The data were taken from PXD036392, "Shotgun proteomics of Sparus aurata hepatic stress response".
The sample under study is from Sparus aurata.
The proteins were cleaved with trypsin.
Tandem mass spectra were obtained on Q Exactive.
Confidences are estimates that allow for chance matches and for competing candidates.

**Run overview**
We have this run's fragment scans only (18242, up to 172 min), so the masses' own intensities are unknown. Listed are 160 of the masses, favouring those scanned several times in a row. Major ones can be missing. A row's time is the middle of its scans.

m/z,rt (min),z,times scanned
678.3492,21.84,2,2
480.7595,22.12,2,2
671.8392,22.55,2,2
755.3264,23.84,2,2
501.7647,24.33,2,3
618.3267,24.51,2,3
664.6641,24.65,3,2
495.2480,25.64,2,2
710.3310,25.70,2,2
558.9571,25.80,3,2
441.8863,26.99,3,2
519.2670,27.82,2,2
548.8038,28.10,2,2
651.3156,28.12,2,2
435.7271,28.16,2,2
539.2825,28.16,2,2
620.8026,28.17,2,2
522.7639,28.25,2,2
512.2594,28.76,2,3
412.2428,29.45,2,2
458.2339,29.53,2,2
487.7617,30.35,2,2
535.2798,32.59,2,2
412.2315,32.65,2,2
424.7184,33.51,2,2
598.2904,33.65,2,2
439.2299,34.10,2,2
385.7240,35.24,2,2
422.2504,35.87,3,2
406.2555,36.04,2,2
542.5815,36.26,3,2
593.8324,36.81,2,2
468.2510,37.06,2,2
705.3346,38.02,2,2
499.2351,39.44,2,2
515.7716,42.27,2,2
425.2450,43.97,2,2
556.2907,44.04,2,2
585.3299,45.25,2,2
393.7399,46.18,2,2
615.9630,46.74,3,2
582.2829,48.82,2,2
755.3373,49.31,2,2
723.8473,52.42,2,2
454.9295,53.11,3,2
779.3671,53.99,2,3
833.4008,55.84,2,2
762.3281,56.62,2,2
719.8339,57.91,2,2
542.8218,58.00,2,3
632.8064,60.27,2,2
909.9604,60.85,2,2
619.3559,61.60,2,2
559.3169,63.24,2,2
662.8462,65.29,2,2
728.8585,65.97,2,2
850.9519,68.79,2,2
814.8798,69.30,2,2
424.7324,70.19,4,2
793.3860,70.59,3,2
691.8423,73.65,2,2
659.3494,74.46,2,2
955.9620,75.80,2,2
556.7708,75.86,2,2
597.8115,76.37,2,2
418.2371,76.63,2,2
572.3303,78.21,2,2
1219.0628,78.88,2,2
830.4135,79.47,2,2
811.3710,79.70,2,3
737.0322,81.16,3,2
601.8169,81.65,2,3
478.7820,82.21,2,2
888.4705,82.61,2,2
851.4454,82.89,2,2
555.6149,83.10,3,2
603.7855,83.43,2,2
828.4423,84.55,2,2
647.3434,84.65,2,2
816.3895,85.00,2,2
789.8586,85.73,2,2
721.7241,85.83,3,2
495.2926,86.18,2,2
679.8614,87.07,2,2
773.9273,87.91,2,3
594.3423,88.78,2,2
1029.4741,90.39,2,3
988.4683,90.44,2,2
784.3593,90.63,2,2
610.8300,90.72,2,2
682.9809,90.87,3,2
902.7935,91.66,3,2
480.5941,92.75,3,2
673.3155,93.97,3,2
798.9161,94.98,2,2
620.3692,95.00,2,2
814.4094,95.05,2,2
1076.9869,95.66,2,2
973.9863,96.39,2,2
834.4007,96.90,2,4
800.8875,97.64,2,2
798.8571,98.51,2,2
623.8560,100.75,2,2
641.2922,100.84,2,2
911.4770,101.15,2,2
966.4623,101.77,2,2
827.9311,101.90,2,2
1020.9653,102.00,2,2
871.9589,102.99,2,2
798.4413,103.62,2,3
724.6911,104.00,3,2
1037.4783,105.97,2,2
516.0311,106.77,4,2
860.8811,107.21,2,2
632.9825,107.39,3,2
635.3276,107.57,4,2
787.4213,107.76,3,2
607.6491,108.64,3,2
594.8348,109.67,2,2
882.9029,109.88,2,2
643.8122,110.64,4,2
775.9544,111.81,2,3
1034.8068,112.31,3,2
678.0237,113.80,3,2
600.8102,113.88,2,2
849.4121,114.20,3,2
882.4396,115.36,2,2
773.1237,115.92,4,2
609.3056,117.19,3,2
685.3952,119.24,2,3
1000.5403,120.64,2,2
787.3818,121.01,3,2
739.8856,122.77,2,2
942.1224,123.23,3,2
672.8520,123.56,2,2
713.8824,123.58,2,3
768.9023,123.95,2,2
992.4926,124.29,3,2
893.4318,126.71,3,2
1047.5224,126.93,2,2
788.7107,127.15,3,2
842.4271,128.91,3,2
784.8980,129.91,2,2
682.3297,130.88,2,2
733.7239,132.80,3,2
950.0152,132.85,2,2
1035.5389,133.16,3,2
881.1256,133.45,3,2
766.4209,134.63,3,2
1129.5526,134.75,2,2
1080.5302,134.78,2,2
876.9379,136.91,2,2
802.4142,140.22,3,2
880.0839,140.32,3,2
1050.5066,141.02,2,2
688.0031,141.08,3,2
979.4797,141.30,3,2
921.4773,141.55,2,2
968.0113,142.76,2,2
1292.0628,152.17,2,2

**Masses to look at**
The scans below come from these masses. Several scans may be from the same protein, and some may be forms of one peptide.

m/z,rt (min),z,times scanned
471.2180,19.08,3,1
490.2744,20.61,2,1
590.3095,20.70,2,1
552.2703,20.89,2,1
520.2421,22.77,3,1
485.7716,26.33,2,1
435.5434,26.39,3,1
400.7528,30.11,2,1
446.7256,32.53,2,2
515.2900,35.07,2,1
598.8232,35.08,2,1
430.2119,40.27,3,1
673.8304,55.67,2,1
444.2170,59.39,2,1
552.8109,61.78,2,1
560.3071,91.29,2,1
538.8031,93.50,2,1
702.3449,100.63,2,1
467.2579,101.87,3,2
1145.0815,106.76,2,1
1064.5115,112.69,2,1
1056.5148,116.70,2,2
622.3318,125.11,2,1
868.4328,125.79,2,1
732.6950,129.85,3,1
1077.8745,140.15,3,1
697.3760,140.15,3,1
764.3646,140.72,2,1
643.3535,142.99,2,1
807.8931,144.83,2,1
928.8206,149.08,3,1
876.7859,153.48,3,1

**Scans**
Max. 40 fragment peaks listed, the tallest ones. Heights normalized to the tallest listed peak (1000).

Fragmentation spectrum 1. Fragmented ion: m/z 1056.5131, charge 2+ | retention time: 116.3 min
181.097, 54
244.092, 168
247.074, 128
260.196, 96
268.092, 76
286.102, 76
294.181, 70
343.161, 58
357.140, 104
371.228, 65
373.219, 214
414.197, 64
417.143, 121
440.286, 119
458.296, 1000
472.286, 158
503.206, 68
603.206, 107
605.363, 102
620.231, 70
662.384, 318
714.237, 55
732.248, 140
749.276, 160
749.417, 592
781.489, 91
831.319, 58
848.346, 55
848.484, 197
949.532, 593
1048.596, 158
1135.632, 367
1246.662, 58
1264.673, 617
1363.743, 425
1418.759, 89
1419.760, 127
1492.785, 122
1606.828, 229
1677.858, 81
Ion assignments:
458.296 y4
1264.673 y12
949.532 y9
749.417 y7
1363.743 y13
1135.632 y11
662.384 y6
1606.828 y15
848.484 y8
244.092 internal-NE
749.276 b7
1048.596 y10
732.248 b7-NH3
247.074 b2
1492.785 y14
417.143 b4-H2O
440.286 y4-H2O
603.206 b6-NH3
605.363 y5
260.196 y2
1677.858 y16
620.231 b6
414.197 internal-ANEV
343.161 internal-NEV
831.319 b8-NH3
1246.662 y12-H2O
848.346 b8
Likeliest peptide: MDSTANEVESVTVSGFPTLK 0.99

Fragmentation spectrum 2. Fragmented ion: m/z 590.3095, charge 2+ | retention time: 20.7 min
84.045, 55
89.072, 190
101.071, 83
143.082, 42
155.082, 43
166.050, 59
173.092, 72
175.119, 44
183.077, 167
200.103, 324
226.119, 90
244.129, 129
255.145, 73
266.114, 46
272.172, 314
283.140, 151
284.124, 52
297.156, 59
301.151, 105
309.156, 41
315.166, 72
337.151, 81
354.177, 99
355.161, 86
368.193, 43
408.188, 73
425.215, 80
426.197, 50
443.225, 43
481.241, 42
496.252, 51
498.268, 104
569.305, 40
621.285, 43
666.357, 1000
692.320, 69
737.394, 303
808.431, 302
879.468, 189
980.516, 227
Ion assignments:
666.357 y6
200.103 b2
272.172 y2
737.394 y7
808.431 y8
980.516 y10
879.468 y9
183.077 b2-NH3
283.140 b3-H2O
244.129 internal-TAA
301.151 b3
498.268 y4
354.177 b4-H2O
226.119 internal-TAA-H2O
355.161 b4-NH3
101.071 imm(Q)
425.215 b5-H2O
255.145 y2-NH3
173.092 internal-TA
315.166 internal-TAAA
84.045 imm(E-H2O)
284.124 b3-NH3
496.252 b6-H2O
426.197 b5-NH3
175.119 y1
443.225 b5
155.082 internal-TA-H2O
143.082 internal-AA
481.241 y4-NH3
569.305 y5
Likeliest peptide: AQTAAAPAPEPR 0.98

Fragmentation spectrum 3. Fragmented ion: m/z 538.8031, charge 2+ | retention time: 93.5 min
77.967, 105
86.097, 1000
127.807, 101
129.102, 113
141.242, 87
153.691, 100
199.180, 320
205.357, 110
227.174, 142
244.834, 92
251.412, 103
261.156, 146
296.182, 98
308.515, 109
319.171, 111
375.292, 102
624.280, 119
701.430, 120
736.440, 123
Ion assignments:
86.097 imm(L/I)
199.180 a2
261.156 y2
227.174 b2
129.102 y1-H2O
Likeliest peptide: LLEAIFENK 0.90

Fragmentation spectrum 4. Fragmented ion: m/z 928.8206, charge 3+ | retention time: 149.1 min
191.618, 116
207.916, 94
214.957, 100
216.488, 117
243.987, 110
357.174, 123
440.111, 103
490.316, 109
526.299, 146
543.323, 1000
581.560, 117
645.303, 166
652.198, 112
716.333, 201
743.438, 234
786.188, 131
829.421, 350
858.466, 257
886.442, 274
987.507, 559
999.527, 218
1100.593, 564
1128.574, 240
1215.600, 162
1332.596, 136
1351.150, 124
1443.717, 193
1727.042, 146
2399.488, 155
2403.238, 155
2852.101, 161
Ion assignments:
543.323 y5
1100.593 y10
987.507 y9
829.421 b7
886.442 b8
858.466 y8
1128.574 b10
743.438 y7
999.527 b9
716.333 b6
1443.717 b13
645.303 b5
1215.600 b11
526.299 y5-NH3
357.174 internal-IDQ
Likeliest peptide: REMLDALGLESIDQLIEDTVPASIR 0.99

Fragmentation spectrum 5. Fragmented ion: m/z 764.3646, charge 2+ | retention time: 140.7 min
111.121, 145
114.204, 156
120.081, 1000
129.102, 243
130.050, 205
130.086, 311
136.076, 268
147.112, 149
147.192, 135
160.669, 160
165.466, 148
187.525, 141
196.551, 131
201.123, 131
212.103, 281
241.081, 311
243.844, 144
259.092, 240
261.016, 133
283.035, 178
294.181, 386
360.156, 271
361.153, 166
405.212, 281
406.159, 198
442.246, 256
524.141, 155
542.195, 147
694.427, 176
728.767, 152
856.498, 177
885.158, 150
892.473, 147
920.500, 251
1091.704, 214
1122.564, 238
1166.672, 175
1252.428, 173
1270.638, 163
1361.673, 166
Ion assignments:
120.081 imm(F)
294.181 y2
130.086 y1-NH3
241.081 b2-H2O
405.212 y3-H2O
129.102 y1-H2O
259.092 b2
1122.564 y9
130.050 b1
406.159 b3
147.112 y1
892.473 y7
Likeliest peptide: (ac)-SEFTEDQILEFK 0.99

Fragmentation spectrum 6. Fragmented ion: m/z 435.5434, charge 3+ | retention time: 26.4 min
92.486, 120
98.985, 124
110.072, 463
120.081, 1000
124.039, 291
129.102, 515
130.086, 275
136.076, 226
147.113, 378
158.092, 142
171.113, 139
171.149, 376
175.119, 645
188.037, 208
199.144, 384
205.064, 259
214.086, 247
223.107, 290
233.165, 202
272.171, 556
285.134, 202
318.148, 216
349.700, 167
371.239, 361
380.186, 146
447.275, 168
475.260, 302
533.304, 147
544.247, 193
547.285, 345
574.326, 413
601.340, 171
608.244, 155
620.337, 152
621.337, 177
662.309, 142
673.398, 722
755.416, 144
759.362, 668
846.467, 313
Ion assignments:
759.362 y6
129.102 y1-H2O
147.113 y1
547.285 y4
130.086 y1-NH3
318.148 b3
380.186 y6²⁺
662.309 y5
171.113 b2
Likeliest peptide: LGM(ox)LDPDERDK 0.99

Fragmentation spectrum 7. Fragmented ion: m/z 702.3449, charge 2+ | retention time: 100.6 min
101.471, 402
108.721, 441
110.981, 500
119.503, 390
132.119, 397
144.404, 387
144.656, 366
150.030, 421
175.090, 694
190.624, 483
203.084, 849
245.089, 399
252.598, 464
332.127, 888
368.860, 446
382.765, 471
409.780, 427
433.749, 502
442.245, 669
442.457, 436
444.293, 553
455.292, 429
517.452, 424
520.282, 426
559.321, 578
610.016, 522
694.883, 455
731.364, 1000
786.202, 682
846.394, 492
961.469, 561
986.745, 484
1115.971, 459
Ion assignments:
731.364 y7
332.127 b3
203.084 b2
175.090 a2
559.321 y5
444.293 y4
846.394 y8
Likeliest peptide: AMELLDGDDGVLR 0.99

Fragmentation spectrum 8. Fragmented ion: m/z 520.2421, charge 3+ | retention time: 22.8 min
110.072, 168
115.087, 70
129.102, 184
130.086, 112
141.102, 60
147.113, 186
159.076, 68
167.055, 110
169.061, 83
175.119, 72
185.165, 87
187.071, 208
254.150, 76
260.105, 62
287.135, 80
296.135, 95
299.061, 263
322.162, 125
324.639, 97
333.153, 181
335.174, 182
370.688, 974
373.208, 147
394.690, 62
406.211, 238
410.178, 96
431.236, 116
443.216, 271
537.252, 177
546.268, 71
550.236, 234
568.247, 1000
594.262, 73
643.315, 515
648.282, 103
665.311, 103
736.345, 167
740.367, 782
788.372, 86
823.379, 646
Ion assignments:
568.247 b6
406.211 y4
550.236 b6-H2O
147.113 y1
129.102 y1-H2O
335.174 y3
333.153 b7²⁺
537.252 y5
110.072 imm(H)
130.086 y1-NH3
324.639 b7-NH3²⁺
410.178 internal-HGTN
296.135 b3
287.135 internal-SAQ
159.076 b2
260.105 internal-QM
Likeliest peptide: SAHGTNPASAQMAGMK 0.99

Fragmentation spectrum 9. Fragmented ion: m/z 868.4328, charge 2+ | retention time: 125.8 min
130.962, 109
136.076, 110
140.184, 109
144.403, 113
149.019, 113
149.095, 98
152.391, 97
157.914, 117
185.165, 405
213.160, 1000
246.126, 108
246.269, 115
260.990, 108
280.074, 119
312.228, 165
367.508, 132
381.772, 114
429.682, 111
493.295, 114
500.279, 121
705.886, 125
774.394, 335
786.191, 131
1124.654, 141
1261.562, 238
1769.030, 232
Ion assignments:
213.160 b2
185.165 a2
774.394 y6
1261.562 y11
312.228 b3
136.076 imm(Y)
Likeliest peptide: VLVYPMDGSPWVNMK 0.90

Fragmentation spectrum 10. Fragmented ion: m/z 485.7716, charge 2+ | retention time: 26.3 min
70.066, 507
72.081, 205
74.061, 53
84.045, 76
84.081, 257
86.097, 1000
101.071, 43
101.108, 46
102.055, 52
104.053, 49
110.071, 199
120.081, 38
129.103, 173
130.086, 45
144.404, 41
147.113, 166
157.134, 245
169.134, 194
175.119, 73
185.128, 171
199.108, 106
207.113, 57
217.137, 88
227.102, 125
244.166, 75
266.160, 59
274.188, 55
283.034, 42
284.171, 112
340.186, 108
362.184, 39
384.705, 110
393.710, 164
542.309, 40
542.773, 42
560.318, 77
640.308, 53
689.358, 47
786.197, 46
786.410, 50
Ion assignments:
86.097 imm(L/I)
70.066 imm(P)
84.081 imm(K-NH3)
157.134 a2
110.071 imm(H)
129.103 y1-H2O
185.128 b2
147.113 y1
393.710 y6²⁺
227.102 internal-PE
284.171 y2
384.705 y6-H2O²⁺
340.186 internal-PEL
199.108 internal-PE-CO
560.318 y4
84.045 imm(E-H2O)
266.160 y2-H2O
640.308 internal-PELYH
102.055 imm(E)
786.410 y6
689.358 y5
101.108 imm(K)
130.086 y1-NH3
542.309 y4-H2O
Likeliest peptide: IAPELYHK 0.85; alternatively something else 0.15

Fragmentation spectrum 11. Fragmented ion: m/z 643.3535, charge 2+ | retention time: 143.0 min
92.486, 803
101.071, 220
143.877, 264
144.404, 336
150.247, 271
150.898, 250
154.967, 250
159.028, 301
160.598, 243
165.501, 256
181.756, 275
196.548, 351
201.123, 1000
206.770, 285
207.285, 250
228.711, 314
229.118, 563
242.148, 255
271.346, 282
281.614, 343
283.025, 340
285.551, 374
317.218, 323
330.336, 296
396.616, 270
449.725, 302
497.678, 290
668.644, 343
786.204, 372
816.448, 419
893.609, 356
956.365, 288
Ion assignments:
201.123 a2
229.118 b2
816.448 y7
317.218 y3
101.071 imm(Q)
Likeliest peptide: DLLQQIEEGLK 0.90

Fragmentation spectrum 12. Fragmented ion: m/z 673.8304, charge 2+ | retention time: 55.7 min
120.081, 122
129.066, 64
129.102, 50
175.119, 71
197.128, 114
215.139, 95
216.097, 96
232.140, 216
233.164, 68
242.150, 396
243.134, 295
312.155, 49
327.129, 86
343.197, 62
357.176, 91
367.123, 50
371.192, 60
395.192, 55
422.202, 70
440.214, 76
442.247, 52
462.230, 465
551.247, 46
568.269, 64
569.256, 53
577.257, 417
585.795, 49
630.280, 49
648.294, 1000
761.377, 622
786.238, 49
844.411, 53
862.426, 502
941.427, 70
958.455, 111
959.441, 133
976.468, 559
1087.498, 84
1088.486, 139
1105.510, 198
Ion assignments:
648.294 y6
761.377 y7
976.468 y9
862.426 y8
462.230 y4
577.257 y5
242.150 b3
243.134 internal-LE
232.140 y2
1105.510 y10
1088.486 y10-NH3
959.441 y9-NH3
197.128 internal-TL-H2O
958.455 y9-H2O
216.097 internal-NT
215.139 internal-TL
357.176 internal-LEN
1087.498 y10-H2O
175.119 y1
129.066 b2
568.269 b6-H2O
343.197 a4
371.192 b4
569.256 b6-NH3
844.411 y8-H2O
630.280 y6-H2O
Likeliest peptide: GALENTLADTEGR 0.99

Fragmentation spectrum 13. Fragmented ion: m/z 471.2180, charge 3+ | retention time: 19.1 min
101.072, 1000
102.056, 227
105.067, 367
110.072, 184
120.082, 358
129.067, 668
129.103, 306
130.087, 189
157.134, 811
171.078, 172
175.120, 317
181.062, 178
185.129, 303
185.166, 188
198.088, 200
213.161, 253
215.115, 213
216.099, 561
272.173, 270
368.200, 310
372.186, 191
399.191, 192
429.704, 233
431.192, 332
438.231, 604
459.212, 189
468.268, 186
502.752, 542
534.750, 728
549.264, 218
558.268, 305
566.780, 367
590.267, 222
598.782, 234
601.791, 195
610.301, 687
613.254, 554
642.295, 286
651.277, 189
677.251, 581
Ion assignments:
101.072 a2
534.750 y9²⁺
610.301 y11-CH4SO²⁺
129.067 b2
677.251 b7
216.099 b3
502.752 y9-CH4SO²⁺
566.780 y10-CH4SO²⁺
175.120 y1
368.200 y6²⁺
642.295 y11²⁺
272.173 y2
598.782 y10²⁺
102.056 imm(E)
590.267 y10-NH3²⁺
198.088 b3-H2O
468.268 y4-NH3
Likeliest peptide: GASQEGM(ox)SYGRPR 0.99

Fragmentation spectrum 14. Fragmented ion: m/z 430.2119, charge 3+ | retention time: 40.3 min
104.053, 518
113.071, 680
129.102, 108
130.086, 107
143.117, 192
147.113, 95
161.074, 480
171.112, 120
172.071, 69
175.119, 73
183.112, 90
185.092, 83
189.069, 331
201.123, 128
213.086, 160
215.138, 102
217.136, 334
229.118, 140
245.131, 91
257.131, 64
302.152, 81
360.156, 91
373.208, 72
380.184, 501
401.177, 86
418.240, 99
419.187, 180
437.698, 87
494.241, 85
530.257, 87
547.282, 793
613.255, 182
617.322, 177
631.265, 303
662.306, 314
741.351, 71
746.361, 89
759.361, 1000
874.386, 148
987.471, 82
Compared with scan 6, this peptide measures about 15.99 Da lighter. Recurring here: that scan's b2, y1, y4, y5, y6 and y6²⁺. Shifted by that mass: that scan's b3 to 302.152.
Ion assignments:
759.361 y6
547.282 y4
104.053 imm(M)
380.184 y6²⁺
161.074 internal-GM-CO
217.136 internal-ML-CO
189.069 internal-GM
662.306 y5
143.117 a2
613.255 internal-PDERD
213.086 internal-DP
874.386 y7
229.118 internal-LD
201.123 internal-LD-CO
171.112 b2
129.102 y1-H2O
130.086 y1-NH3
418.240 y3
147.113 y1
245.131 internal-ML
360.156 internal-MLD
437.698 y7²⁺
401.177 internal-DER
494.241 y8²⁺
185.092 internal-DP-CO
987.471 y8
302.152 b3
741.351 y6-H2O
Likeliest peptide: LGMLDPDERDK 0.99

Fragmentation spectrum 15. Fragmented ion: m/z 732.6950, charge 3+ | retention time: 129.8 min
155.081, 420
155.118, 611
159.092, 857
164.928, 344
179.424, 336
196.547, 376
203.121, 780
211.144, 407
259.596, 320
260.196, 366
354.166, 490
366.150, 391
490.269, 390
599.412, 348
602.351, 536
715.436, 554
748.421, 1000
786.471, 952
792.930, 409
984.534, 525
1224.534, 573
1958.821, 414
Ion assignments:
786.471 y7
159.092 imm(W)
1224.534 b11
715.436 y6
602.351 y5
155.081 b2
260.196 y2
Likeliest peptide: GPAAERDYSNYWAIINDLK 0.90

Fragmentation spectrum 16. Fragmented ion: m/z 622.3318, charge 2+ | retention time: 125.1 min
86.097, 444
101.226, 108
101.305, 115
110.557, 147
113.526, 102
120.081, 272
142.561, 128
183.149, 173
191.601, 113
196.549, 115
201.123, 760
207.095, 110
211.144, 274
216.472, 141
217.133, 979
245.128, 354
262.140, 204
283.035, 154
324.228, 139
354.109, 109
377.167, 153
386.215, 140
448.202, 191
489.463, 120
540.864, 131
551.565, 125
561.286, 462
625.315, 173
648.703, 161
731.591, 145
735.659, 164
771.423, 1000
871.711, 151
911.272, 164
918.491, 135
Ion assignments:
771.423 y7
217.133 internal-PF-CO
201.123 a2
561.286 y5
86.097 imm(L/I)
245.128 internal-PF
211.144 internal-LP
120.081 imm(F)
262.140 y2
448.202 y4
183.149 internal-LP-CO
625.315 internal-PIIADD
377.167 y3
386.215 y7²⁺
324.228 internal-PII
918.491 y8
Likeliest peptide: DLPFPIIADDK 0.99

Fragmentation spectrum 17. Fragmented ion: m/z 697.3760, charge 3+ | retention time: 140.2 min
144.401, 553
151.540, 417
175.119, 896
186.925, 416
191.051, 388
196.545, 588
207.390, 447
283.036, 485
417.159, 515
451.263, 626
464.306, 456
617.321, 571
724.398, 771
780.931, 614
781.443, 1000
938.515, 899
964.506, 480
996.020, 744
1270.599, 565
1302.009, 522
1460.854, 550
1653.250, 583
Ion assignments:
938.515 y16²⁺
175.119 y1
724.398 y12²⁺
996.020 y17²⁺
451.263 y3
780.931 y13²⁺
417.159 b4
Likeliest peptide: VDSDILSELVRPSIDYIR 0.90

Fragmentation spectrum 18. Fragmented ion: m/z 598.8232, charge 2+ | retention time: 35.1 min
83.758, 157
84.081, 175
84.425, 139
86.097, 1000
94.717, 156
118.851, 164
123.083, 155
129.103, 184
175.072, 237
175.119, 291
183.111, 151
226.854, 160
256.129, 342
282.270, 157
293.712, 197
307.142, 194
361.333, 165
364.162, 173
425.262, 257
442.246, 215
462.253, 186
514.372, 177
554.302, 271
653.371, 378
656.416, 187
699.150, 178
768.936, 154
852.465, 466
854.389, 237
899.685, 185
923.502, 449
Ion assignments:
86.097 imm(L/I)
852.465 y7
923.502 y8
653.371 y5
256.129 b3-H2O
175.119 y1
554.302 y4
425.262 y3
175.072 b2
462.253 y8²⁺
Likeliest peptide: SSVAAQVEHLR 0.99

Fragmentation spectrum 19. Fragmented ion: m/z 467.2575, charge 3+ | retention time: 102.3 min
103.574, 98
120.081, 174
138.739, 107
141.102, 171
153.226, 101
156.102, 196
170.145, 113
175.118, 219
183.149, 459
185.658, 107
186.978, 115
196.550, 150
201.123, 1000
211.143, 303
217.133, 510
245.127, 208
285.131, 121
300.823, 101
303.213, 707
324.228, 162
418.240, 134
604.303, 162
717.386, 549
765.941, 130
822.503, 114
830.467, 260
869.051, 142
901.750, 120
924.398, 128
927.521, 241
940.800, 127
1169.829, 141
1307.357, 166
Compared with scan 16, the neutral mass is about 156.10 Da heavier. Moved by the same mass: scan 16's y2 to 418.240 (y3 here), y4 to 604.303 (y5 here), y5 to 717.386 (y6 here), y7 to 927.521 (y8 here).
Ion assignments:
201.123 a2
303.213 y2
717.386 y6
217.133 internal-PF-CO
183.149 internal-LP-CO
211.143 internal-LP
830.467 y7
927.521 y8
175.118 y1
245.127 internal-PF
120.081 imm(F)
604.303 y5
324.228 internal-PII
418.240 y3
Likeliest peptide: DLPFPIIADDKR 0.99

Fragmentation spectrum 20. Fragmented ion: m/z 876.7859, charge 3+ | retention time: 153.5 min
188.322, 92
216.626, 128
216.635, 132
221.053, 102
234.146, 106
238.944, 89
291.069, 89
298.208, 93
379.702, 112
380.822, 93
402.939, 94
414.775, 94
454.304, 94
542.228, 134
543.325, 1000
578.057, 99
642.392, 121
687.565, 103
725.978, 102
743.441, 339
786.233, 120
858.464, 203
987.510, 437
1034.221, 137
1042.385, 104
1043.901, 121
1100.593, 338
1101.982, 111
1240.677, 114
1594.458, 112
Relative to scan 4, this peptide measures about 156.10 Da lighter. The peaks in common include scan 4's y5, y7, y8, y9 and y10.
Ion assignments:
543.325 y5
987.510 y9
743.441 y7
1100.593 y10
858.464 y8
542.228 b5-H2O
642.392 y6
Likeliest peptide: EMLDALGLESIDQLIEDTVPASIR 0.90

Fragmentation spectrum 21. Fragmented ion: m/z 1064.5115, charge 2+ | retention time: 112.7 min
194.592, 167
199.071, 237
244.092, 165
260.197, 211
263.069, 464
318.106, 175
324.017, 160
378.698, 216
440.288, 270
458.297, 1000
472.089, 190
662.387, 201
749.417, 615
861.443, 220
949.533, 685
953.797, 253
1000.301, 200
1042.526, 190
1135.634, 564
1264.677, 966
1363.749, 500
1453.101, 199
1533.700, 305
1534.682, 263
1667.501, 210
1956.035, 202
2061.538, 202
Against scan 1, the neutral mass is about 16.00 Da heavier. Shared peaks include scan 1's y2, y4, y6, y7, y9, y11, y12 and y13. Shifted by that mass: scan 1's b2 to 263.069.
Ion assignments:
458.297 y4
1264.677 y12
949.533 y9
749.417 y7
1135.634 y11
1363.749 y13
263.069 b2
440.288 y4-H2O
199.071 b2-CH4SO
260.197 y2
662.387 y6
244.092 internal-NE
Likeliest peptide: M(ox)DSTANEVESVTVSGFPTLK 0.90

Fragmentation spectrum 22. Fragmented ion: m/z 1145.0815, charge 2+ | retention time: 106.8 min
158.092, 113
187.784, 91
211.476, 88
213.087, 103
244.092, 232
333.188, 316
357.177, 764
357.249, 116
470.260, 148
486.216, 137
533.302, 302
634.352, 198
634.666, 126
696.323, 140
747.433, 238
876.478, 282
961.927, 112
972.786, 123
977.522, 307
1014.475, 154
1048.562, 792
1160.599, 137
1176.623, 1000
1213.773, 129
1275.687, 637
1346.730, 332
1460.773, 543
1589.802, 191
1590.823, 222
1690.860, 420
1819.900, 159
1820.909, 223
Ion assignments:
1176.623 y11
1048.562 y10
357.177 b3
1275.687 y12
1460.773 y14
1690.860 y16
1346.730 y13
333.188 y3
977.522 y9
533.302 y5
876.478 y8
747.433 y7
244.092 internal-DQ
1820.909 y17 iso1
634.352 y6
1589.802 y15
1819.900 y17
1014.475 b9
470.260 b4
486.216 internal-DQLE
158.092 y1-NH3
Likeliest peptide: IDQLETENAVQATELTSLGTR 0.99

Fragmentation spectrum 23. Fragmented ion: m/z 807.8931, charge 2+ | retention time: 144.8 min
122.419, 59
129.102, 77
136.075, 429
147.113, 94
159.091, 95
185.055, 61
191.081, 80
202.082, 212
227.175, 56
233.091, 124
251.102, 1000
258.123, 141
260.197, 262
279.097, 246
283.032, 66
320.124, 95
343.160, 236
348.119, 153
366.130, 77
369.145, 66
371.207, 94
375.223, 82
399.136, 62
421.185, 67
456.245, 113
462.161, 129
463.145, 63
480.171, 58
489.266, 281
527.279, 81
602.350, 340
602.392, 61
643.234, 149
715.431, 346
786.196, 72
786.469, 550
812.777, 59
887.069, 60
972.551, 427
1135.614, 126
Relative to scan 15, this peptide measures about 581.29 Da lighter. The peaks in common include scan 15's y2, y5, y6 and y7. Moved by the same mass: that scan's b11 to 643.234 (b5 here).
Ion assignments:
251.102 a2
786.469 y7
136.075 imm(Y)
972.551 y8
715.431 y6
602.350 y5
489.266 y4
260.197 y2
279.097 b2
343.160 internal-IND
202.082 internal-SN
348.119 b3-H2O
643.234 b5
258.123 internal-WA
462.161 b4-H2O
1135.614 y9
456.245 internal-IIND
159.091 imm(W)
371.207 internal-WAI
147.113 y1
375.223 y3
366.130 b3
129.102 y1-H2O
421.185 internal-YWA
463.145 b4-NH3
480.171 b4
227.175 internal-II
Likeliest peptide: DYSNYWAIINDLK 0.99

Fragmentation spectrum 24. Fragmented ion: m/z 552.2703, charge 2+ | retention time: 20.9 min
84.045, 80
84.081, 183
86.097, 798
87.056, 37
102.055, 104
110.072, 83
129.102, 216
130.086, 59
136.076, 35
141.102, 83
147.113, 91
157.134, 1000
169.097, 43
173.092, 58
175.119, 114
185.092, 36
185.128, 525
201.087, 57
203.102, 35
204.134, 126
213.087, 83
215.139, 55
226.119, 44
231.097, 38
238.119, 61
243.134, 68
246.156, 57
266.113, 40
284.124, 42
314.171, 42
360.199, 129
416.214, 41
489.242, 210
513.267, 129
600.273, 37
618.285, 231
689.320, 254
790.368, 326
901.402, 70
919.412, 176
Ion assignments:
157.134 a2
86.097 imm(L/I)
185.128 b2
790.368 y7
689.320 y6
618.285 y5
489.242 y4
919.412 y8
360.199 y3
175.119 y1
102.055 imm(E)
213.087 internal-ET-H2O
84.045 imm(E-H2O)
901.402 y8-H2O
243.134 internal-LE
173.092 internal-TA
246.156 y2
201.087 internal-AE
215.139 internal-LE-CO
314.171 b3
231.097 internal-ET
600.273 y5-H2O
87.056 imm(N)
203.102 internal-ET-CO
Likeliest peptide: ALETAEENAR 0.99

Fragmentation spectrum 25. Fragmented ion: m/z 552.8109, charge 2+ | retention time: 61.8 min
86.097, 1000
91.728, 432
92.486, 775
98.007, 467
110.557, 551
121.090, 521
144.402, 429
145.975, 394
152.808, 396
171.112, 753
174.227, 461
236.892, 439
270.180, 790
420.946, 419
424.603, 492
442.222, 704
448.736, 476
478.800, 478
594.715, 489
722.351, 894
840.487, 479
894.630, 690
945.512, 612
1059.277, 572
Ion assignments:
86.097 imm(L/I)
722.351 y7
270.180 b3
171.112 b2
Likeliest peptide: AVVLAANSFGR 0.90

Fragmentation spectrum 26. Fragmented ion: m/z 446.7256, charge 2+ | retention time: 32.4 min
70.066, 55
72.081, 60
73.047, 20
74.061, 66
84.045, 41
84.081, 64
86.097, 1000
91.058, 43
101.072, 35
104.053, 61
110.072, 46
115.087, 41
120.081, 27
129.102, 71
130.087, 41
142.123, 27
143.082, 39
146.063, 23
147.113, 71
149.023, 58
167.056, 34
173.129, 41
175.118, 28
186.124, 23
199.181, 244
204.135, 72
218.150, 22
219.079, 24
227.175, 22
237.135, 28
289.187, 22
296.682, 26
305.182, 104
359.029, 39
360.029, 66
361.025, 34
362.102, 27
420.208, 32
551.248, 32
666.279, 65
Ion assignments:
86.097 imm(L/I)
199.181 a2
305.182 y3
204.135 y2
129.102 y1-H2O
147.113 y1
74.061 imm(T)
666.279 y6
84.081 imm(K-NH3)
104.053 imm(M)
130.087 y1-NH3
420.208 y4
551.248 y5
362.102 internal-DMD
186.124 y2-H2O
227.175 b2
Likeliest peptide: IIDMDTGK 0.99

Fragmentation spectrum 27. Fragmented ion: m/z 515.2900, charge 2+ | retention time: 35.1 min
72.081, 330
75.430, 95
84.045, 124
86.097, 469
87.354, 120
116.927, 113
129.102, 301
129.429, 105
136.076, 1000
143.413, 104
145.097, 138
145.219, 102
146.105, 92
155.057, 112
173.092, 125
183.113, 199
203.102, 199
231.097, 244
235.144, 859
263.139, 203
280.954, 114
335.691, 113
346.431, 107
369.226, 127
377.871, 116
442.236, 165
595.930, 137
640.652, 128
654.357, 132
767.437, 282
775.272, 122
Ion assignments:
136.076 imm(Y)
235.144 a2
86.097 imm(L/I)
72.081 imm(V)
767.437 y5
263.139 b2
654.357 y4
Likeliest peptide: VYIWHRR 0.90

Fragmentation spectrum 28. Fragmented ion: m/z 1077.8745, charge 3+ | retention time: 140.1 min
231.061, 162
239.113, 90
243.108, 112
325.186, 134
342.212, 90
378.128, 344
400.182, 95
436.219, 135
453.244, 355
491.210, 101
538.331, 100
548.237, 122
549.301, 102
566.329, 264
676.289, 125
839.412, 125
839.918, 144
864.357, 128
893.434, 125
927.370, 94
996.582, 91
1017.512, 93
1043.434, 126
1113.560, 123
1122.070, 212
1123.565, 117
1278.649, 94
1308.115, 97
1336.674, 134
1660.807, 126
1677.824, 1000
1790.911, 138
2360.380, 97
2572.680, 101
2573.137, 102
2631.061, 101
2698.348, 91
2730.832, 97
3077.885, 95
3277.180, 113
Ion assignments:
1677.824 y14
453.244 internal-PLNQ
378.128 b3
566.329 internal-PLNQI
1122.070 y19²⁺
231.061 b2
839.918 y14²⁺ iso1
1790.911 y15
325.186 internal-PLN
1336.674 b24-H2O²⁺
1660.807 y14-NH3
839.412 y14²⁺
676.289 b6
1113.560 y19-NH3²⁺
548.237 b5
243.108 internal-NQ
491.210 b4
400.182 internal-GQVD
1278.649 y22²⁺
Likeliest peptide: DDFLGQVDVPLNQIPTENPNTERPFTFK 0.90

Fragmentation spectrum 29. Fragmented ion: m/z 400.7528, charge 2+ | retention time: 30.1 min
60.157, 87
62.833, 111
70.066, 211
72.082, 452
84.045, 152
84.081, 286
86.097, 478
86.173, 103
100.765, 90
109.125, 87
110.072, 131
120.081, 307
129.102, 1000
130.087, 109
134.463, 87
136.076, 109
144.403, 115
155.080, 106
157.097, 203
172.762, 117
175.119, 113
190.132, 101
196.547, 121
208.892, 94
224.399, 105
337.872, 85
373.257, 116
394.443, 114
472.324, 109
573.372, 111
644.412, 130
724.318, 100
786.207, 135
Ion assignments:
129.102 a2
72.082 imm(V)
157.097 b2
644.412 y6
373.257 y3
175.119 y1
573.372 y5
472.324 y4
Likeliest peptide: GVATVVVR 0.99

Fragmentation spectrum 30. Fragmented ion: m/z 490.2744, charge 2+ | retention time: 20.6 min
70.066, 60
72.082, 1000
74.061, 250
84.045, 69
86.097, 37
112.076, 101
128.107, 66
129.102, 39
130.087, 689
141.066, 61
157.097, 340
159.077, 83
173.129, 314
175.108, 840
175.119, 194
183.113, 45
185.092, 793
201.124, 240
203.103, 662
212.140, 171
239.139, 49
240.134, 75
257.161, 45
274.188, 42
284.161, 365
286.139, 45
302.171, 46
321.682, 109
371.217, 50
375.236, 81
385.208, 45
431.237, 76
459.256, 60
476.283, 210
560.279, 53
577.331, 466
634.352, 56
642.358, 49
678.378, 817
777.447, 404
Ion assignments:
72.082 imm(V)
175.108 a2
678.378 y6
185.092 b2-H2O
203.103 b2
577.331 y5
777.447 y7
284.161 b3-H2O
173.129 internal-TV-CO
74.061 a1
201.124 internal-TV
476.283 y4
175.119 y1
375.236 y3
431.237 y8-NH3²⁺
459.256 y4-NH3
302.171 b3
183.113 internal-TV-H2O
257.161 y2-NH3
385.208 b4-H2O
274.188 y2
Likeliest peptide: TTVTTTTVR 0.99

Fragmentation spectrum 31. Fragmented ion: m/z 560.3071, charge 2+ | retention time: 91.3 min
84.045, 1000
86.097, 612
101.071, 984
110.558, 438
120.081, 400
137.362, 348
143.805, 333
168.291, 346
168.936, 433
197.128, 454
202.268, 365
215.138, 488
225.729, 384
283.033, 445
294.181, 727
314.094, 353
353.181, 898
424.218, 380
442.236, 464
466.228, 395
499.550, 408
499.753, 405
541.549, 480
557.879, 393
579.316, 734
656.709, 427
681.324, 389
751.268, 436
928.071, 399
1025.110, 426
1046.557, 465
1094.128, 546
Ion assignments:
84.045 imm(E-H2O)
101.071 imm(Q)
353.181 b3-H2O
579.316 y5
294.181 y2
86.097 imm(L/I)
215.138 a2
442.236 b4
120.081 imm(F)
466.228 y4
424.218 b4-H2O
Likeliest peptide: ELQAVLGDFK 0.90

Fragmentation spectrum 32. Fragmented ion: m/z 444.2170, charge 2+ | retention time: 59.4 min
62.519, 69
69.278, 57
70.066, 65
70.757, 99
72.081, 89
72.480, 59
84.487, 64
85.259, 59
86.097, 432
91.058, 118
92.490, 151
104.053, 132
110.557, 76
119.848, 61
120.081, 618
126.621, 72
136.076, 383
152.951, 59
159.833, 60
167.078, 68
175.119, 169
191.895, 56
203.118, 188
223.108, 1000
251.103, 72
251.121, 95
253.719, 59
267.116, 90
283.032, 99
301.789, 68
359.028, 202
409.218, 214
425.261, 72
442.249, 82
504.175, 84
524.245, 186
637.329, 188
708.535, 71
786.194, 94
Ion assignments: none
Likeliest peptide: none found

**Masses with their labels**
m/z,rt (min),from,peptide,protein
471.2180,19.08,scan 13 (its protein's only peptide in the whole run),GASQEGM(ox)SYGRPR,TAGLN (rests on one peptide)
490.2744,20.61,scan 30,TTVTTTTVR,krt94 (or a close relative)
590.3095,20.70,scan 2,AQTAAAPAPEPR,SDHB
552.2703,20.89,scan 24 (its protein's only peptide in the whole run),ALETAEENAR,SMYD5 (rests on one peptide)
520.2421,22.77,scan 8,SAHGTNPASAQMAGMK,GLDC
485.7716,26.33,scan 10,IAPELYHK,KARS1
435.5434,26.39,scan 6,LGM(ox)LDPDERDK,prdx6
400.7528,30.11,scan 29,GVATVVVR,tgm2l
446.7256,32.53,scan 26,IIDMDTGK,Protein disulfide-isomerase (A0A671XF93)
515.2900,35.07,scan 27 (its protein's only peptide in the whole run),VYIWHRR,WDR26 (rests on one peptide)
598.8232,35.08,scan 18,SSVAAQVEHLR,ASL
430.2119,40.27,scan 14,LGMLDPDERDK,prdx6
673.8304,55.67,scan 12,GALENTLADTEGR,krt94 (or a close relative)
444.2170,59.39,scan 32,unknown,-
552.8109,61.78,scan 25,AVVLAANSFGR,NNT
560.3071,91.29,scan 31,ELQAVLGDFK,AS3MT
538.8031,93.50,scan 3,LLEAIFENK,Uncharacterized protein (A0A671VJU6)
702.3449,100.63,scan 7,AMELLDGDDGVLR,CPNE1
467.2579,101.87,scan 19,DLPFPIIADDKR,prdx6
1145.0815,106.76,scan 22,IDQLETENAVQATELTSLGTR,C1q domain-containing protein (A0A671X089)
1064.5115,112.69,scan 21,M(ox)DSTANEVESVTVSGFPTLK,Protein disulfide-isomerase (A0A671XF93)
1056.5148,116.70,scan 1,MDSTANEVESVTVSGFPTLK,Protein disulfide-isomerase (A0A671XF93)
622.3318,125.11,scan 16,DLPFPIIADDK,prdx6
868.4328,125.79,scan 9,VLVYPMDGSPWVNMK,Uncharacterized protein (A0A671VJU6)
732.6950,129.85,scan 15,GPAAERDYSNYWAIINDLK,krt94 (or a close relative)
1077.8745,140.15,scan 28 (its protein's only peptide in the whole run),DDFLGQVDVPLNQIPTENPNTERPFTFK,NEDD4 (rests on one peptide)
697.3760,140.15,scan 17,VDSDILSELVRPSIDYIR,LANCL2
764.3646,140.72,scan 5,(ac)-SEFTEDQILEFK,EF-hand domain-containing protein (A0A671X442)
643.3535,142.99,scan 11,DLLQQIEEGLK,LANCL2
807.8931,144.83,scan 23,DYSNYWAIINDLK,krt94 (or a close relative)
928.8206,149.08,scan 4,REMLDALGLESIDQLIEDTVPASIR,GLDC
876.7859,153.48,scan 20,EMLDALGLESIDQLIEDTVPASIR,GLDC

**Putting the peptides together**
- Scans 1, 21 and 26: 2 peptides of Protein disulfide-isomerase (LOC115582785, A0A671XF93). These scans cover residues 366-373 and 473-492 of its 604 residues.
- Scans 3 and 9: 2 peptides of Uncharacterized protein (A0A671VJU6). These scans cover residues 39-53 and 141-149 of its 540 residues.
- Scans 4, 8 and 20: 3 peptides of Glycine cleavage system P protein (GLDC, A0A671UM37). These scans cover residues 75-99 and 648-663 of its 1018 residues.
- Scans 6, 14, 16 and 19: 3 peptides of Peroxiredoxin-6 (prdx6, A0A671V7L5). These scans cover residues 95-106 and 112-122 of its 229 residues.
- Scans 11 and 17: 2 peptides of LanC-like protein 2 (LANCL2, A0A671X369). These scans cover residues 70-80 and 267-284 of its 431 residues.
- Scans 12, 15, 23 and 30: 4 peptides of Keratin 15 (krt94, A0A671TYG4). These scans cover residues 126-144, 324-336 and 405-413 of its 416 residues.